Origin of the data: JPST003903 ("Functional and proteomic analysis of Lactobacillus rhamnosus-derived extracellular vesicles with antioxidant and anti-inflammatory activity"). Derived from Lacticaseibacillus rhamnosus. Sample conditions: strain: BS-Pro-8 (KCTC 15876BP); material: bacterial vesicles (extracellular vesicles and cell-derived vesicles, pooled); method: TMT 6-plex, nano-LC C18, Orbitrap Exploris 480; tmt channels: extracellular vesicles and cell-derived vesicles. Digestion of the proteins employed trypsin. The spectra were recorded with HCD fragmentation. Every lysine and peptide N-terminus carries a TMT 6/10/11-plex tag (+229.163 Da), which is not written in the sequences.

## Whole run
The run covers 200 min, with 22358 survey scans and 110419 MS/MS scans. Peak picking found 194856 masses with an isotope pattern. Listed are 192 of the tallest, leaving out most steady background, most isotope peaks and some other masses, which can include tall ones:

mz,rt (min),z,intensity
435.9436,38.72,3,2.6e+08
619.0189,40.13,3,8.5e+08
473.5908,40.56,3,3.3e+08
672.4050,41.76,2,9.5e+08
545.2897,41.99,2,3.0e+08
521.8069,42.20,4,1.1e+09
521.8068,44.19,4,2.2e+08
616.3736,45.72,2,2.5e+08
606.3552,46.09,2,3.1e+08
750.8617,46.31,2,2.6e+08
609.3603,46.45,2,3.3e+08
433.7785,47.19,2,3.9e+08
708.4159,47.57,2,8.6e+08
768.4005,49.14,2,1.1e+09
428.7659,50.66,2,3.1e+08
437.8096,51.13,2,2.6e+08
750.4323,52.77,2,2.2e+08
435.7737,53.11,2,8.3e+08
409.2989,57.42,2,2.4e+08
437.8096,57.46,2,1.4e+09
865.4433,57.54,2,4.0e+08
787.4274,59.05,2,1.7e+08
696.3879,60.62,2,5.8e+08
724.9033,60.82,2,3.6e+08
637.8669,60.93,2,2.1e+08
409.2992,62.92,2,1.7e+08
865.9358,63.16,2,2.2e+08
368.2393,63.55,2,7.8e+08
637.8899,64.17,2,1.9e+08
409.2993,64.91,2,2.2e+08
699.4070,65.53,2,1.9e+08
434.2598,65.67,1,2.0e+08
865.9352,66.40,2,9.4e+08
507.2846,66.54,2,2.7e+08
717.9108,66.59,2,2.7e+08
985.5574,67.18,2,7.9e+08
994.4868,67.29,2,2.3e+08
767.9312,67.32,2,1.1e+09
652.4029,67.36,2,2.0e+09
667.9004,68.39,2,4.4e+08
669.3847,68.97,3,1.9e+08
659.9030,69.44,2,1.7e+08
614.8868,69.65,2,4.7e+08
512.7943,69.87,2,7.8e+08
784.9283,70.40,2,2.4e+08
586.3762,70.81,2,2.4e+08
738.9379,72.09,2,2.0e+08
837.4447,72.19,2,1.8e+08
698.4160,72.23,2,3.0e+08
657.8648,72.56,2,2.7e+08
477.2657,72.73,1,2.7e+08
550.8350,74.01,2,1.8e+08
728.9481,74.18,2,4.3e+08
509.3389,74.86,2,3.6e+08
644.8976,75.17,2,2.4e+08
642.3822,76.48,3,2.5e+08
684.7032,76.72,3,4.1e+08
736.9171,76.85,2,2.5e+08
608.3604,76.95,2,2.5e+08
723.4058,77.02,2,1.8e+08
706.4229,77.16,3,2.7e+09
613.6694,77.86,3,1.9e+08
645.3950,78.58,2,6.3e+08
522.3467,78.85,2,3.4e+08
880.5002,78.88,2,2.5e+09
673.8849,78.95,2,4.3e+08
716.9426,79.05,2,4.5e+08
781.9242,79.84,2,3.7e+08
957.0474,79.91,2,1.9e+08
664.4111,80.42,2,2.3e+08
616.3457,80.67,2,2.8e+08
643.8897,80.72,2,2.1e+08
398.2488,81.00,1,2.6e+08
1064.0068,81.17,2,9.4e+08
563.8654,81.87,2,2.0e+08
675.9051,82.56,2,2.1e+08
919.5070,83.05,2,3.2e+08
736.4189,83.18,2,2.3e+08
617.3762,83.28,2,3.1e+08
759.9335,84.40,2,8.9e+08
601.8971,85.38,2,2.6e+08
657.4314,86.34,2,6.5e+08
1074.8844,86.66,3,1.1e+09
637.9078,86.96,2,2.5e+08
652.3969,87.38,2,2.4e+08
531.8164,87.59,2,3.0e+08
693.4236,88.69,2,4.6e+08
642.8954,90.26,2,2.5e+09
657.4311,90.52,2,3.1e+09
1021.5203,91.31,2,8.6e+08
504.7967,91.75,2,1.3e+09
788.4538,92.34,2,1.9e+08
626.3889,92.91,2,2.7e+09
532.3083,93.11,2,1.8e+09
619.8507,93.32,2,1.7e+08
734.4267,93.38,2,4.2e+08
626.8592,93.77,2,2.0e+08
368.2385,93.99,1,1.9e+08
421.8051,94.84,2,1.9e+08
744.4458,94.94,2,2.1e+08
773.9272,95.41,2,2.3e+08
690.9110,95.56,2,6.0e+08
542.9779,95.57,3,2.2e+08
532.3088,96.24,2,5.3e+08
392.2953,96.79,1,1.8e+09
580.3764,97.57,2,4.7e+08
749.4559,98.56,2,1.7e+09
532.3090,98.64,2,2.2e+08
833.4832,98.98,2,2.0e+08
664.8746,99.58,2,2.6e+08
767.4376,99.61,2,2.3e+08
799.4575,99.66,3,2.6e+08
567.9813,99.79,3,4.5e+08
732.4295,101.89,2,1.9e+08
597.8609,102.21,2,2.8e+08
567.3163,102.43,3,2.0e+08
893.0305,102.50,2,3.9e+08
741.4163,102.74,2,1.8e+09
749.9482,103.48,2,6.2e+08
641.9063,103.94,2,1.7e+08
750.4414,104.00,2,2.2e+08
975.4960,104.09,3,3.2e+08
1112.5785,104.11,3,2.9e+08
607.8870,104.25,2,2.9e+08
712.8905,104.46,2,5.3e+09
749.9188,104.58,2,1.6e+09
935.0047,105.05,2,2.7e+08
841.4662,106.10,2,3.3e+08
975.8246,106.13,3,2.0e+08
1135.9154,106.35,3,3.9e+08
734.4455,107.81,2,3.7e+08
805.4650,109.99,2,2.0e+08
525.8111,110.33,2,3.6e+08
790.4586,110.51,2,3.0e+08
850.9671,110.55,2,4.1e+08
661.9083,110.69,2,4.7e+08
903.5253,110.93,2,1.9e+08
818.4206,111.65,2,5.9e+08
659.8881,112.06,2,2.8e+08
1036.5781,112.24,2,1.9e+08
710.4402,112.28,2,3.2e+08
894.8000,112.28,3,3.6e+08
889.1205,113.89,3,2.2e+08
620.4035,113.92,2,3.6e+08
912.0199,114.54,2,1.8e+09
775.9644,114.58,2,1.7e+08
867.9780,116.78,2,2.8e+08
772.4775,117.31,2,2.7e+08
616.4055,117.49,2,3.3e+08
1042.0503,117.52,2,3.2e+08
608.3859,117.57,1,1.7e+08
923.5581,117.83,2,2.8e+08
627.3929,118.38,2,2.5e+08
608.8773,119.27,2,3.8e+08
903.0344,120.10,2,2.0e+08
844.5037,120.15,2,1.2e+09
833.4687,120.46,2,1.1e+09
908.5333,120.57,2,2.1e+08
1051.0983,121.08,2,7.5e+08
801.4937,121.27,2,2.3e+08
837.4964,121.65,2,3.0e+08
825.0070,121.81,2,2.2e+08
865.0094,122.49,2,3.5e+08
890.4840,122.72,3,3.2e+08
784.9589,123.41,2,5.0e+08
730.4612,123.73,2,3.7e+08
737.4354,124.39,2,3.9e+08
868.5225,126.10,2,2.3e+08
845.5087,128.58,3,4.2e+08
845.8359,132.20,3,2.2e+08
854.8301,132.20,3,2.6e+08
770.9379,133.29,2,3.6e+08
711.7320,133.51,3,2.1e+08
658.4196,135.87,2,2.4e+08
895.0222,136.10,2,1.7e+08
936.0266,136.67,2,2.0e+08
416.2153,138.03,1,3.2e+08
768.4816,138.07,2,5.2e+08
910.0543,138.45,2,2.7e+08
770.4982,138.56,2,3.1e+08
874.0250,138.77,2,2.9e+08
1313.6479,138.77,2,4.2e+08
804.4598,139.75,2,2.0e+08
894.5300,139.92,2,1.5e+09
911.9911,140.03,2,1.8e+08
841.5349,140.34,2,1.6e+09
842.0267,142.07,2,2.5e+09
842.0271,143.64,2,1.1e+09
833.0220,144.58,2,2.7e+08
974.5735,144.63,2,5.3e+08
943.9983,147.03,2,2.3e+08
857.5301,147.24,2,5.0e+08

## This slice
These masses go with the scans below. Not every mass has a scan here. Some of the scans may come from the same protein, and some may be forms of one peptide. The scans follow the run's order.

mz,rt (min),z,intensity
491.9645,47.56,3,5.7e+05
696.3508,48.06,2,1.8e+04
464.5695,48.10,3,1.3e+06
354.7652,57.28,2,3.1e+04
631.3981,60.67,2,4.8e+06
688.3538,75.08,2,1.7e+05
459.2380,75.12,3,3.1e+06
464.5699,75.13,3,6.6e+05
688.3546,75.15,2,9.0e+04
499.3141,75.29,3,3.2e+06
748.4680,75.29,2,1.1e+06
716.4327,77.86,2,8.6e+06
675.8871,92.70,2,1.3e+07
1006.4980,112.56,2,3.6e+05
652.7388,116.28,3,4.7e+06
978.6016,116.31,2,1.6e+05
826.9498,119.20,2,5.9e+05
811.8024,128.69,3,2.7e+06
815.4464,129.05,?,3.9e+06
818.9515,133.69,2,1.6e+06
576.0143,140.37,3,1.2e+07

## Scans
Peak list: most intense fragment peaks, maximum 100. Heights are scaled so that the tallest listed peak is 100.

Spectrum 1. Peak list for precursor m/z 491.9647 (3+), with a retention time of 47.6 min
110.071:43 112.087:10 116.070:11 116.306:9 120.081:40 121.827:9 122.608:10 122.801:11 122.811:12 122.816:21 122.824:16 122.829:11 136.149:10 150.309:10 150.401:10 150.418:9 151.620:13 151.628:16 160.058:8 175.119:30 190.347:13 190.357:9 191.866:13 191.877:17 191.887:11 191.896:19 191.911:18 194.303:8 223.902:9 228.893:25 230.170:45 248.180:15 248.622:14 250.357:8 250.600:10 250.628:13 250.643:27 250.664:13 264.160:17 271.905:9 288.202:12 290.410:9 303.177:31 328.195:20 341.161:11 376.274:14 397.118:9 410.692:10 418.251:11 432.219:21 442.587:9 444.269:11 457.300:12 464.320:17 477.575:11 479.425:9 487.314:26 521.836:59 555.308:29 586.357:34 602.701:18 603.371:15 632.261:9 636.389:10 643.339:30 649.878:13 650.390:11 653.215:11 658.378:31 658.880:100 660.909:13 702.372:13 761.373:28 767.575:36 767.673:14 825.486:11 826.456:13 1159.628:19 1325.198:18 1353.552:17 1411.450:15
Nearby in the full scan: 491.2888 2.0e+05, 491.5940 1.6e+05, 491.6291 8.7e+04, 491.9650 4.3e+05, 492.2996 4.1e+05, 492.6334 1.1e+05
Suggested sequence: NILKDEQR (confidence 0.60) / another sequence or form (confidence 0.40)
Explained peaks: Imm-R-NH3 (112.087), y1 (175.119), cleaved tag (230.170), y2 (303.177), y3 (432.219), b2 (457.300), b4 2+ (464.320), b5 2+ (521.836), b6 2+ (586.357), b7 2+ (650.390)

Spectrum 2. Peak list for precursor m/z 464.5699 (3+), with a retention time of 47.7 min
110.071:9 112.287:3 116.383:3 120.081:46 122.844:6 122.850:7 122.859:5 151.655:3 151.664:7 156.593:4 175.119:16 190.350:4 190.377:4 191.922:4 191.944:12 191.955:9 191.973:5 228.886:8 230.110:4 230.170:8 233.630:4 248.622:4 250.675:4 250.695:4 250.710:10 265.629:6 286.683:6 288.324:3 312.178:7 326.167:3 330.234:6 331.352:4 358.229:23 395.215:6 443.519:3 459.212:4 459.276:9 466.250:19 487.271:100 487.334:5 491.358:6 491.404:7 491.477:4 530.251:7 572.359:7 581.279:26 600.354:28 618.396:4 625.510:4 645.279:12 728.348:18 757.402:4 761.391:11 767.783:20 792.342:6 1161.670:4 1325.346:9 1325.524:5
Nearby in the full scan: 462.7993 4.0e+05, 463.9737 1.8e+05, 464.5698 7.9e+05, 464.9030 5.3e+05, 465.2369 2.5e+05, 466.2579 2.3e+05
Suggested sequence: QEIFDAM[+15.9949]HR (confidence 0.99)
Explained peaks: Imm-H (110.071), Imm-F (120.081), y2 2+ (156.593), y1 (175.119), y3 2+ (230.110), cleaved tag (230.170), y4-CH4SO 2+ (233.630), y4 2+ (265.629), y2 (312.178), a1 (330.234), b1 (358.229), y3-CH4SO (395.215), y3 (459.212), a2 (459.276), y4-CH4SO (466.250), b2 (487.271), y4 (530.251), a3 (572.359), y5-CH4SO (581.279), b3 (600.354), y5 (645.279), y6-CH4SO (728.348), y6 (792.342)

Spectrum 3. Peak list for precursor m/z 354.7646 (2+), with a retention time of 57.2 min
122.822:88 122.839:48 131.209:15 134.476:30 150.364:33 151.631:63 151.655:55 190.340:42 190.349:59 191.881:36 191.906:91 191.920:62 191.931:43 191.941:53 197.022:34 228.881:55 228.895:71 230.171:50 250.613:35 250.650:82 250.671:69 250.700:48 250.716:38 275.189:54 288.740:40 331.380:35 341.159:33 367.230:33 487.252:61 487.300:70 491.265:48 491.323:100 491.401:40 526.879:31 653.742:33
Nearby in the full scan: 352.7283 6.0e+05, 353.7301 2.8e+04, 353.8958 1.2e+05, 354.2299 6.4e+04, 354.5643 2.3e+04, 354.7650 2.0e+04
Suggested sequence: unknown

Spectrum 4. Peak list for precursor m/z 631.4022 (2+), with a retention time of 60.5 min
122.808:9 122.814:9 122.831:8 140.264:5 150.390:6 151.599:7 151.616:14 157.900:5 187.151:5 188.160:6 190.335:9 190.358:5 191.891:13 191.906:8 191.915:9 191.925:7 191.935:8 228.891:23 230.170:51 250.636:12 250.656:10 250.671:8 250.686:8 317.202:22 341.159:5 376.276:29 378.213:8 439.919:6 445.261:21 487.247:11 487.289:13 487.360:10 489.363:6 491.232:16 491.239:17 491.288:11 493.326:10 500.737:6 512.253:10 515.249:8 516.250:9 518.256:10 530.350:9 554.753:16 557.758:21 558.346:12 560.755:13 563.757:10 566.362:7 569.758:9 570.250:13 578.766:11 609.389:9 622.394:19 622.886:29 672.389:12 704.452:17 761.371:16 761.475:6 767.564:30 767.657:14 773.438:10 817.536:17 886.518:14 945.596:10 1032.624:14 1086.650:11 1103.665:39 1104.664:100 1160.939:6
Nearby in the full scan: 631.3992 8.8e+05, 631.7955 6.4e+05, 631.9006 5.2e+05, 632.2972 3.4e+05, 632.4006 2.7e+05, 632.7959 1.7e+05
Suggested sequence: SQINTLK (confidence 0.99)
Explained peaks: cleaved tag (230.170), b1 (317.202), y1 (376.276), b2 (445.261), y2 (489.363), a3 (530.350), b3 (558.346), p-H2O 2+ (622.394), p-NH3 2+ (622.886), b4 (672.389), y4 (704.452), b5 (773.438), y5 (817.536), b6 (886.518), y6 (945.596)

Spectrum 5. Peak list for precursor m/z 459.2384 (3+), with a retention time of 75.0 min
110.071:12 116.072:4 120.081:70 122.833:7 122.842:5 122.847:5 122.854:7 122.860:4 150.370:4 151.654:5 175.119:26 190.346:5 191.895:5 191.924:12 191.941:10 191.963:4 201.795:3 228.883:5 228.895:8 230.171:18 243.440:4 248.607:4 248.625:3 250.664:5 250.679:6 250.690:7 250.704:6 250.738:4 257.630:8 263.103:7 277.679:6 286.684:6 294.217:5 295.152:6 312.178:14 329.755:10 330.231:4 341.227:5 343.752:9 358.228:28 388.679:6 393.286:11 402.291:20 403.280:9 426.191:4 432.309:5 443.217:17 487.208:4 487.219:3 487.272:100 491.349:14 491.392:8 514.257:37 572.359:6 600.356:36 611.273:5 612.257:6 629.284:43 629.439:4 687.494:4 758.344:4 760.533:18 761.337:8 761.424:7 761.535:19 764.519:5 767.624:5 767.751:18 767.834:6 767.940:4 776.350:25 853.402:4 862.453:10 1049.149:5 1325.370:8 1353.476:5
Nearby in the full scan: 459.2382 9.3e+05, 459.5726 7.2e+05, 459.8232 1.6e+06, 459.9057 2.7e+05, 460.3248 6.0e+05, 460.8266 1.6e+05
Against scan 2, this peptide measures about 15.99 Da lighter. Recurring here: scan 2's b1, b2, b3, y1 and y2. Shifted by that mass, divided by the ion's charge: that scan's y3 to 443.217, y4 to 514.257, y4 2+ to 257.630, y5 to 629.284, y6 to 776.350.
Suggested sequence: QEIFDAMHR (confidence 0.99)
Explained peaks: Imm-H (110.071), Imm-F (120.081), y1 (175.119), cleaved tag (230.171), y4 2+ (257.630), internal FD (263.103), y2-NH3 (295.152), y2 (312.178), a1 (330.231), b1 (358.228), y6 2+ (388.679), y3-NH3 (426.191), y3 (443.217), b2 (487.272), y4 (514.257), a3 (572.359), b3 (600.356), y5-H2O (611.273), y5-NH3 (612.257), y5 (629.284), y6-H2O (758.344), y6 (776.350), b5 (862.453)

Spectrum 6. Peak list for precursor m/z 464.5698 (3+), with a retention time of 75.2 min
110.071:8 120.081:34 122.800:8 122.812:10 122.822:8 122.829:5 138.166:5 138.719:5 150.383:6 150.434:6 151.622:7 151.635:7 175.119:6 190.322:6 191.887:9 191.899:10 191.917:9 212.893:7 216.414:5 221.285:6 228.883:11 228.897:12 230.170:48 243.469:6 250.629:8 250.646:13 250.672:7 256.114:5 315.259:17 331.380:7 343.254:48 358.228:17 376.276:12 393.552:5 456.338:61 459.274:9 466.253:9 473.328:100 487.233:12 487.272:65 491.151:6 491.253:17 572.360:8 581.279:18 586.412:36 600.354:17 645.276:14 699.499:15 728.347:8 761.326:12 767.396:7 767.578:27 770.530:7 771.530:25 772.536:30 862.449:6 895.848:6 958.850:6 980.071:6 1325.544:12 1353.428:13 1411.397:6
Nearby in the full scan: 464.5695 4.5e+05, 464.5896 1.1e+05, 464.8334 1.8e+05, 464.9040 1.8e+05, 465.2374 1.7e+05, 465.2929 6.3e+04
The same precursor as scan 2, but 27 min later. Recurring here: scan 2's b1, b2, b3, y1 and y5.
Suggested sequence: QEIFDAM[+15.9949]HR (confidence 0.99)
Explained peaks: Imm-H (110.071), Imm-F (120.081), y1 (175.119), cleaved tag (230.170), b1 (358.228), a2 (459.274), y4-CH4SO (466.253), b2 (487.272), a3 (572.360), y5-CH4SO (581.279), b3 (600.354), y5 (645.276), y6-CH4SO (728.347), b5 (862.449)

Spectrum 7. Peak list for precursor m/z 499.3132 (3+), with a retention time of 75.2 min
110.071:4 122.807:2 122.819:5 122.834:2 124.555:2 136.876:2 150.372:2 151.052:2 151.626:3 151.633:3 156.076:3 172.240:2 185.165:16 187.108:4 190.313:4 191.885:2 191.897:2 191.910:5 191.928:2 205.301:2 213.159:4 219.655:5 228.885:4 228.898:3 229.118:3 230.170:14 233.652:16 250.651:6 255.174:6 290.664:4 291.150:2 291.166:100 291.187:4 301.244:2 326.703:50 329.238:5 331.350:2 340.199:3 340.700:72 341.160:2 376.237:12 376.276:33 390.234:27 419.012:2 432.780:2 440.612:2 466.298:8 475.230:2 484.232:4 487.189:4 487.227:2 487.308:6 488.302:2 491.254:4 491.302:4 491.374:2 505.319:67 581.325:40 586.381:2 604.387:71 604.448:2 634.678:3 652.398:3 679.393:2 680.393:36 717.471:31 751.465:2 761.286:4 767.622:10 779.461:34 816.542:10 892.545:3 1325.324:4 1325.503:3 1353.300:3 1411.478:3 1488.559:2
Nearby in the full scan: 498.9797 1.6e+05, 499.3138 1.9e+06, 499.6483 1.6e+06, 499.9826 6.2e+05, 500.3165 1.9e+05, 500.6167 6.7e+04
Suggested sequence: VHDVVIVEK (confidence 0.99)
Explained peaks: Imm-H (110.071), internal VI-CO (185.165), internal VI (213.159), internal VE (229.118), cleaved tag (230.170), b2 2+ (233.652), b3 2+ (291.166), a1 (301.244), b1 (329.238), b4 2+ (340.700), y1 (376.276), b5 2+ (390.234), b2 (466.298), y2-H2O (487.308), y2 (505.319), b3 (581.325), y3-H2O (586.381), y3 (604.387), a4 (652.398), b4 (680.393), y4 (717.471), a5 (751.465), b5 (779.461), y5 (816.542), b6 (892.545)

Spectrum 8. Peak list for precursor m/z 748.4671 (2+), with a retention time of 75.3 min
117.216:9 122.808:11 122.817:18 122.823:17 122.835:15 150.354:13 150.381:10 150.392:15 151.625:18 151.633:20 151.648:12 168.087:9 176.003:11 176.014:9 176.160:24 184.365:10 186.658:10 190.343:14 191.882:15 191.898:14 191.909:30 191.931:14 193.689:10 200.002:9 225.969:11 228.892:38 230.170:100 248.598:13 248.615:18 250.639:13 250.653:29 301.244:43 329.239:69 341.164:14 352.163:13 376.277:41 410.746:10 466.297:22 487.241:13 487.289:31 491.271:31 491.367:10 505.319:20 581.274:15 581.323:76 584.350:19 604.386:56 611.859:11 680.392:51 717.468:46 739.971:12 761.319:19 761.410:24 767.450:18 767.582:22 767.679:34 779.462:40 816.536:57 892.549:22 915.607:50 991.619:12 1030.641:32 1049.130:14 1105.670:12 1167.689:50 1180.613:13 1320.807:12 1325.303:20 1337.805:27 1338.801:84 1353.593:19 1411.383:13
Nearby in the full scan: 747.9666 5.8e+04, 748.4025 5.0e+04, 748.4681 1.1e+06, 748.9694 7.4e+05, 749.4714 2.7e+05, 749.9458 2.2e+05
Same neutral mass as scan 7, in a different charge state and at about the same time. The peaks in common include that scan's b4, b5, b6, y1, y2, y3, y4 and y5.
Suggested sequence: VHDVVIVEK (confidence 0.99)
Explained peaks: cleaved tag (230.170), a1 (301.244), b1 (329.239), internal HDV (352.163), y1 (376.277), b2 (466.297), y2 (505.319), b3 (581.323), y8 2+ (584.350), y3 (604.386), b4 (680.392), y4 (717.468), b5 (779.462), y5 (816.536), b6 (892.549), y6 (915.607), b7 (991.619), y7 (1030.641), y8 (1167.689)

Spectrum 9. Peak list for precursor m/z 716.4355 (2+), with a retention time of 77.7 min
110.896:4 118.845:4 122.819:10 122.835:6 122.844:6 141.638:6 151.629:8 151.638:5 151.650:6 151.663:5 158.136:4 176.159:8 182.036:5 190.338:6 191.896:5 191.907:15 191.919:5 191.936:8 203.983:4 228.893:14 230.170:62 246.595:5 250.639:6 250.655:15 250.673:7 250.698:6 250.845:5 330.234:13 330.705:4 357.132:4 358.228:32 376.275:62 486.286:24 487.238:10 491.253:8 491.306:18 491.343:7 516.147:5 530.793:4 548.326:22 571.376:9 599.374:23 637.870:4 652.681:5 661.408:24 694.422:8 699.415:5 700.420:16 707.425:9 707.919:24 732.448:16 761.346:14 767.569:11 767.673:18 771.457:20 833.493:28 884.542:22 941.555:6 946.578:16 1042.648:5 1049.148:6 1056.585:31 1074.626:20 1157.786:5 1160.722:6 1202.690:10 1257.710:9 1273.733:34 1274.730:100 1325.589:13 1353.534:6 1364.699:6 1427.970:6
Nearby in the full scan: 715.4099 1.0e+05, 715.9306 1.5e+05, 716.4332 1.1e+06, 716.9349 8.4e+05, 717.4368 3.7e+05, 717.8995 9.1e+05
Suggested sequence: QQLTALGDK (confidence 0.99)
Explained peaks: cleaved tag (230.170), a1 (330.234), b1 (358.228), y1 (376.275), b2 (486.286), y2 (491.306), y3 (548.326), a3 (571.376), b3 (599.374), y4 (661.408), b4 (700.420), p-H2O 2+ (707.425), p-NH3 2+ (707.919), y5 (732.448), b5 (771.457), y6 (833.493), b6 (884.542), b7 (941.555), y7 (946.578), b8 (1056.585), y8 (1074.626)

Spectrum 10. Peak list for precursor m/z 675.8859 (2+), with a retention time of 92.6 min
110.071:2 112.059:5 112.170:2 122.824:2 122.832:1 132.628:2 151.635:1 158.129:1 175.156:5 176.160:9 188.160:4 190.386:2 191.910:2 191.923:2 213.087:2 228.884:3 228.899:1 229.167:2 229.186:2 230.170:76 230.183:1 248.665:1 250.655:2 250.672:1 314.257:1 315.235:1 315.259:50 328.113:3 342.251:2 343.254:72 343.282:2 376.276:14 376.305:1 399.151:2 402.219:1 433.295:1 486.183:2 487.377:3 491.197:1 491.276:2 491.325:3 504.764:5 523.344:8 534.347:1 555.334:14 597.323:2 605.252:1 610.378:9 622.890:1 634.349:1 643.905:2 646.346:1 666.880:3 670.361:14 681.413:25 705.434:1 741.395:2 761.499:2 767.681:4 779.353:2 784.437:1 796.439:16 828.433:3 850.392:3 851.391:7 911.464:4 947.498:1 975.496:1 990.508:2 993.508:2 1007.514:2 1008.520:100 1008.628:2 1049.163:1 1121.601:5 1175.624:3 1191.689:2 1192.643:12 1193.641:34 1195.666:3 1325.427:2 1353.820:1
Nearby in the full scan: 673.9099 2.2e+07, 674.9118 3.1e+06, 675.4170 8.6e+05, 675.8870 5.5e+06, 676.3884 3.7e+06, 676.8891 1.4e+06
Suggested sequence: IPDDASFK (confidence 0.99)
Explained peaks: internal PD (213.087), cleaved tag (230.170), a1 (315.259), internal PDD (328.113), b1 (343.254), y1 (376.276), internal PDDA (399.151), internal PDDAS (486.183), y7 2+ (504.764), y2 (523.344), b3 (555.334), y3 (610.378), p-H2O 2+ (666.880), b4 (670.361), y4 (681.413), b5 (741.395), y5 (796.439), b6 (828.433), y6 (911.464), a7 (947.498), b7 (975.496), y7-H2O (990.508), y7 (1008.520)

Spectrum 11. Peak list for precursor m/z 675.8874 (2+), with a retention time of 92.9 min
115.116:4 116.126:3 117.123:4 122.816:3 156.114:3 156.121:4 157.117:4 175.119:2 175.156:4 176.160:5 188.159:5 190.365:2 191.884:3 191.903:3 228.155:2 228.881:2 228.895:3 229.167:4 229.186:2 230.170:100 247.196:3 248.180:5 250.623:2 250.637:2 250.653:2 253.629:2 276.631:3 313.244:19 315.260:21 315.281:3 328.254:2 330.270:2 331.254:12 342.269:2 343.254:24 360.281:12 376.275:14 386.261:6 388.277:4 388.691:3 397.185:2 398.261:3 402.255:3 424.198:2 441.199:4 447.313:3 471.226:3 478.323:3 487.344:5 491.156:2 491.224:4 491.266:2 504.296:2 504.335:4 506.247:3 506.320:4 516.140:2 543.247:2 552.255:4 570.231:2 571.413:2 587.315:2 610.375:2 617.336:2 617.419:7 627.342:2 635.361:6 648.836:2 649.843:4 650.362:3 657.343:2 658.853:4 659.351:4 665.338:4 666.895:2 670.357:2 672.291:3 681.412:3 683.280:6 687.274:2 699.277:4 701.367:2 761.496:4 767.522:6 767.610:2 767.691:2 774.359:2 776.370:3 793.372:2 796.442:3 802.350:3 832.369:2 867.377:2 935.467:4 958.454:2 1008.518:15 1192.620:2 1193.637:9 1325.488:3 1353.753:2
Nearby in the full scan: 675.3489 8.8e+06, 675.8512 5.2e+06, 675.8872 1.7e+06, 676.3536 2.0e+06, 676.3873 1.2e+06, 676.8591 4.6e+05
The same precursor as scan 10 and at about the same time. Shared peaks include that scan's b1, b4, y1, y3, y4, y5 and y7.
Suggested sequence: IPDDASFK (confidence 0.99)
Explained peaks: cleaved tag (230.170), a1 (315.260), b1 (343.254), y1 (376.275), y2-NH3 (506.320), y3 (610.375), b4 (670.357), y4 (681.412), y5 (796.442), y7 (1008.518)

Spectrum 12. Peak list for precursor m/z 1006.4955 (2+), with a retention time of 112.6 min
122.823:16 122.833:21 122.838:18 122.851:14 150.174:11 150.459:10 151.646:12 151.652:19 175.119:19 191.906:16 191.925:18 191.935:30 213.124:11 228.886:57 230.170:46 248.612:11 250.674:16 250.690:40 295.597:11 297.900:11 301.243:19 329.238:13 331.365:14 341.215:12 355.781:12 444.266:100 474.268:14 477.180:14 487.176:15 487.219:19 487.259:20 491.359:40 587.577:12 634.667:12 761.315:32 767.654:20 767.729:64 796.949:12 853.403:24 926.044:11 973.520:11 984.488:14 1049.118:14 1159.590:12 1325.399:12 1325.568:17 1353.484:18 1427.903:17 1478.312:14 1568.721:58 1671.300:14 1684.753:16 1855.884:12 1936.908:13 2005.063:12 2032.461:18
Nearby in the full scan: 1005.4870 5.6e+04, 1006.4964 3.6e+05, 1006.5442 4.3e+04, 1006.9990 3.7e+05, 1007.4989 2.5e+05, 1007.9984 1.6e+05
Suggested sequence: VDPTMTVADSYELGER (confidence 0.90)
Explained peaks: y1 (175.119), cleaved tag (230.170), a1 (301.243), b1 (329.238), b2 (444.266), y4 (474.268), y7 (853.403), b7 (973.520), b9 (1159.590), y14 (1568.721)

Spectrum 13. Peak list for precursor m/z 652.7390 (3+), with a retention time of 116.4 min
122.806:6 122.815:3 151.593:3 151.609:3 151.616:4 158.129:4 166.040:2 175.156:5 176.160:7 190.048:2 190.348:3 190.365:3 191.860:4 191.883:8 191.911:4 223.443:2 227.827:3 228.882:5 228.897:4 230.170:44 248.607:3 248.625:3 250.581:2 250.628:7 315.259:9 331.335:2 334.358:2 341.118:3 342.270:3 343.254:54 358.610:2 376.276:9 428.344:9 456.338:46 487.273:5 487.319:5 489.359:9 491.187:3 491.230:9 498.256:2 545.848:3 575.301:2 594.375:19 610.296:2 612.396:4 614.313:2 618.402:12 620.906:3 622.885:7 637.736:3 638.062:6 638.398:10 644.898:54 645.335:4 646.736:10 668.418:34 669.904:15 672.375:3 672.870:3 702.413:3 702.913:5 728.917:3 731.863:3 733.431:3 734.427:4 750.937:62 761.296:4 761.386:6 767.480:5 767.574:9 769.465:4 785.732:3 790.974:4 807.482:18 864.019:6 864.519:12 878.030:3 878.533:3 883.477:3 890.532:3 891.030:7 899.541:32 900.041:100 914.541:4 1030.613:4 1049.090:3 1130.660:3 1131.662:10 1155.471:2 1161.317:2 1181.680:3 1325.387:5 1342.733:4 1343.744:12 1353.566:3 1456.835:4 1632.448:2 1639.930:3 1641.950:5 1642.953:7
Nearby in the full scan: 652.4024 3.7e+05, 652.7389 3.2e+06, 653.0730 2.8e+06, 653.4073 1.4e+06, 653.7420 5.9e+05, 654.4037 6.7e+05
Suggested sequence: LLPDTPKDELK (confidence 0.99)
Explained peaks: cleaved tag (230.170), a1 (315.259), b1 (343.254), y1 (376.276), a2 (428.344), b2 (456.338), y2 (489.359), y5 2+ (545.848), y6 2+ (594.375), b7 2+ (612.396), y3 (618.402), y7 2+ (644.898), p-H2O 3+ (646.736), b4 (668.418), b8 2+ (669.904), y8 2+ (702.413), y4 (733.431), b9 2+ (734.427), y9 2+ (750.937), b5 (769.465), b10 2+ (790.974), y10 2+ (807.482), internal PDTPKD (883.477)

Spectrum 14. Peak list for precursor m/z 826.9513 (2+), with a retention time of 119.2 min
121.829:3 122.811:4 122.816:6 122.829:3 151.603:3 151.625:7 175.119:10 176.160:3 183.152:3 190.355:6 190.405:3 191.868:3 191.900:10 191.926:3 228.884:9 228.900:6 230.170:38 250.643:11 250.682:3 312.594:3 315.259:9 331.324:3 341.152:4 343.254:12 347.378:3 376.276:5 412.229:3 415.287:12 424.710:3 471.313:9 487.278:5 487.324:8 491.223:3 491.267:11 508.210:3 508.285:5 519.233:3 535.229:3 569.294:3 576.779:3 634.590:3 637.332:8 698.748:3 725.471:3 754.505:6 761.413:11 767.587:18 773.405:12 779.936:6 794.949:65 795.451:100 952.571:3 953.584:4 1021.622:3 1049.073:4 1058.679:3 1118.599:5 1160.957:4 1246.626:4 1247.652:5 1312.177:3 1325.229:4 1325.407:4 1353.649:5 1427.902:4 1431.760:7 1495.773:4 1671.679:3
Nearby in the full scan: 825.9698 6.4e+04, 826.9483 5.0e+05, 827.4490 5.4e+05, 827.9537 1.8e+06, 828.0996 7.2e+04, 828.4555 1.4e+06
Suggested sequence: IQGILM[+15.9949]DEVYAR (confidence 0.90)
Explained peaks: y1 (175.119), cleaved tag (230.170), a1 (315.259), b1 (343.254), b2 (471.313), y4-NH3 (491.267), y4 (508.285), y5 (637.332), b5 (754.505), p-CH4SO 2+ (794.949), p-CH4SO 2+ M+1 (795.451), b7-CH4SO (952.571)

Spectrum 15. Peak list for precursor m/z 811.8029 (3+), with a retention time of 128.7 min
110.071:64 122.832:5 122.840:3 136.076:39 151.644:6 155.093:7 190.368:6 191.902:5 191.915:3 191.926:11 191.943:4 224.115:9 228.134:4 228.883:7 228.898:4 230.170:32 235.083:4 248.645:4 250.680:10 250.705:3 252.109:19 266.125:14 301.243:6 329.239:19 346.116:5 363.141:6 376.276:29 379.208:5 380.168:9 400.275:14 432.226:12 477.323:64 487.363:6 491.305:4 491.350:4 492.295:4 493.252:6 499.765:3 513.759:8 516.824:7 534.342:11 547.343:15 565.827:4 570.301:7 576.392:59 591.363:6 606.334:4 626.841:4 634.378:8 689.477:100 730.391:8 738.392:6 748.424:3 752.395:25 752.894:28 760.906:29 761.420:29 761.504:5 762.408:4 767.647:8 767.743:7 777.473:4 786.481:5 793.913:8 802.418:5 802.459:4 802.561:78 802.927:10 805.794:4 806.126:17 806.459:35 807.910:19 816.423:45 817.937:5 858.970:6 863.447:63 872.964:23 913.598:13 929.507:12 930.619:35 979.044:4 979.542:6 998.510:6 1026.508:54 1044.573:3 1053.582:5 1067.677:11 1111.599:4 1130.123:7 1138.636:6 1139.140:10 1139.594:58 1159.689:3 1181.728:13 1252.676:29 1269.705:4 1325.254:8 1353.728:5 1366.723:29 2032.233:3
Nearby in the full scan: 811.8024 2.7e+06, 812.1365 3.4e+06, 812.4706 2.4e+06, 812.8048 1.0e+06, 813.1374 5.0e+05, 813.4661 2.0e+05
Suggested sequence: VAFSNDYLINHQILVTK (confidence 0.99)
Explained peaks: Imm-H (110.071), Imm-Y (136.076), internal NH-CO (224.115), internal IN (228.134), cleaved tag (230.170), internal NH (252.109), internal HQ (266.125), a1 (301.243), b1 (329.239), y1 (376.276), internal HQI (379.208), internal NHQ (380.168), b2 (400.275), y2 (477.323), internal HQIL (492.295), internal INHQ (493.252), y7 2+ (534.342), b3 (547.343), y3 (576.392), y8 2+ (591.363), b4 (634.378), y4 (689.477), b5 (748.424), b11 2+ (752.395), b11 2+ M+1 (752.894), y11-NH3 2+ (777.473), y5 (802.561), p-H2O 3+ (805.794), p-NH3 3+ (806.126), p-NH3 3+ M+1 (806.459), b12-NH3 2+ (807.910), b12 2+ (816.423), b6 (863.447), b13 2+ (872.964), y6-NH3 (913.598), b14 2+ (929.507), y6 (930.619), b15 2+ (979.044), b15 2+ M+1 (979.542), a7 (998.510), b7 (1026.508), y16-NH3 2+ (1044.573), y7 (1067.677), a8 (1111.599), b8 (1139.594), y8 (1181.728), b9 (1252.676), b10 (1366.723)

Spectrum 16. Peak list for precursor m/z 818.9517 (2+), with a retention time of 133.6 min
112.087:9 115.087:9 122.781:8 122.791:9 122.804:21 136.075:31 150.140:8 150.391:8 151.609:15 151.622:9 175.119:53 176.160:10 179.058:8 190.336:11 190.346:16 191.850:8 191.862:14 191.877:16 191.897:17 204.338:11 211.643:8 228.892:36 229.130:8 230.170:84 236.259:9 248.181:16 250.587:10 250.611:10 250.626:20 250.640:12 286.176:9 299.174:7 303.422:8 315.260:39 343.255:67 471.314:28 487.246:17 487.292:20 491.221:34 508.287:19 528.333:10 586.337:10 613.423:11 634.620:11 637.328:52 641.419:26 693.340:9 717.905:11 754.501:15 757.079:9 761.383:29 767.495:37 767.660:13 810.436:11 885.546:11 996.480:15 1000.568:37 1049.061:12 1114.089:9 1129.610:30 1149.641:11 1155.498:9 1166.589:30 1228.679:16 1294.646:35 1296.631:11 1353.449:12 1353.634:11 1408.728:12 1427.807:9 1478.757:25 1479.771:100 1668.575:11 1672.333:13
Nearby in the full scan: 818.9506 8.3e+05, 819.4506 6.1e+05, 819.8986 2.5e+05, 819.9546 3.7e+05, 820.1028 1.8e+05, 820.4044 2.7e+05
Compared with scan 14, this peptide measures about 16.00 Da lighter. Recurring here: scan 14's b1, b2, b5, y1, y4 and y5.
Suggested sequence: IQGILMDEVYAR (confidence 0.99)
Explained peaks: Imm-R-NH3 (112.087), Imm-Y (136.075), y1 (175.119), y2-NH3 (229.130), cleaved tag (230.170), a1 (315.260), b1 (343.255), b2 (471.314), y4 (508.287), b3 (528.333), a4 (613.423), y5 (637.328), b4 (641.419), b5 (754.501), p-NH3 2+ (810.436), b6 (885.546), y8 (996.480), b7 (1000.568), b8 (1129.610), y10 (1166.589), b9 (1228.679), y11 (1294.646)

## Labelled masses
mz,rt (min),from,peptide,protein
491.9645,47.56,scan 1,NILKDEQR (uncertain),"Cation transporter (A0A508YUL7), if the peptide is right"
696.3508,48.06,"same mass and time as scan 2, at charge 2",QEIFDAM[+15.9949]HR,UPF0237 protein BWR10_04005 (A0A2A5L4Z7)
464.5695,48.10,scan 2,QEIFDAM[+15.9949]HR,UPF0237 protein BWR10_04005 (A0A2A5L4Z7)
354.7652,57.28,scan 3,unknown,-
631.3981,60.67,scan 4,SQINTLK,Amino acid ABC transporter substrate-binding protein (A0AAP8J2U9)
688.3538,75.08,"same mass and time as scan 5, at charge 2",QEIFDAMHR,UPF0237 protein BWR10_04005 (A0A2A5L4Z7)
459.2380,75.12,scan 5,QEIFDAMHR,UPF0237 protein BWR10_04005 (A0A2A5L4Z7)
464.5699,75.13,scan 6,QEIFDAM[+15.9949]HR,UPF0237 protein BWR10_04005 (A0A2A5L4Z7)
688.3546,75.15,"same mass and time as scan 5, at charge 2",QEIFDAMHR,UPF0237 protein BWR10_04005 (A0A2A5L4Z7)
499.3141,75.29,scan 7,VHDVVIVEK,DUF1827 domain-containing protein (A0A2A5L7X4)
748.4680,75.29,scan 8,VHDVVIVEK,DUF1827 domain-containing protein (A0A2A5L7X4)
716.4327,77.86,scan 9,QQLTALGDK,UPF0237 protein BWR10_04005 (A0A2A5L4Z7)
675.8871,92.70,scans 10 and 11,IPDDASFK,UPF0237 protein BWR10_04005 (A0A2A5L4Z7)
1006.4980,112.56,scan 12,VDPTMTVADSYELGER,Cation transporter (A0A508YUL7)
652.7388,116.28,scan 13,LLPDTPKDELK,DUF1827 domain-containing protein (A0A2A5L7X4)
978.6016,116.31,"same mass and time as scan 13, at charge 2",LLPDTPKDELK,DUF1827 domain-containing protein (A0A2A5L7X4)
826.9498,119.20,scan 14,IQGILM[+15.9949]DEVYAR,Amino acid ABC transporter substrate-binding protein (A0AAP8J2U9)
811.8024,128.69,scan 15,VAFSNDYLINHQILVTK,Amino acid ABC transporter substrate-binding protein (A0AAP8J2U9)
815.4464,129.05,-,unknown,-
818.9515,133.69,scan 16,IQGILMDEVYAR,Amino acid ABC transporter substrate-binding protein (A0AAP8J2U9)
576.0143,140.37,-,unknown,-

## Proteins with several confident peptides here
- Scans 2, 5, 6, 9, 10 and 11: 3 peptides of UPF0237 protein BWR10_04005 (BWR10_04005, A0A2A5L4Z7). These scans cover residues 50-57, 61-69 and 79-87 of its 88 residues.
- Scans 4, 14, 15 and 16: 3 peptides of Amino acid ABC transporter substrate-binding protein (CYJ91_02950, A0AAP8J2U9). These scans cover residues 116-132, 135-141 and 194-205 of its 270 residues.
- Scans 7, 8 and 13: 2 peptides of DUF1827 domain-containing protein (BWR10_10685, A0A2A5L7X4). These scans cover residues 76-86 and 105-113 of its 114 residues.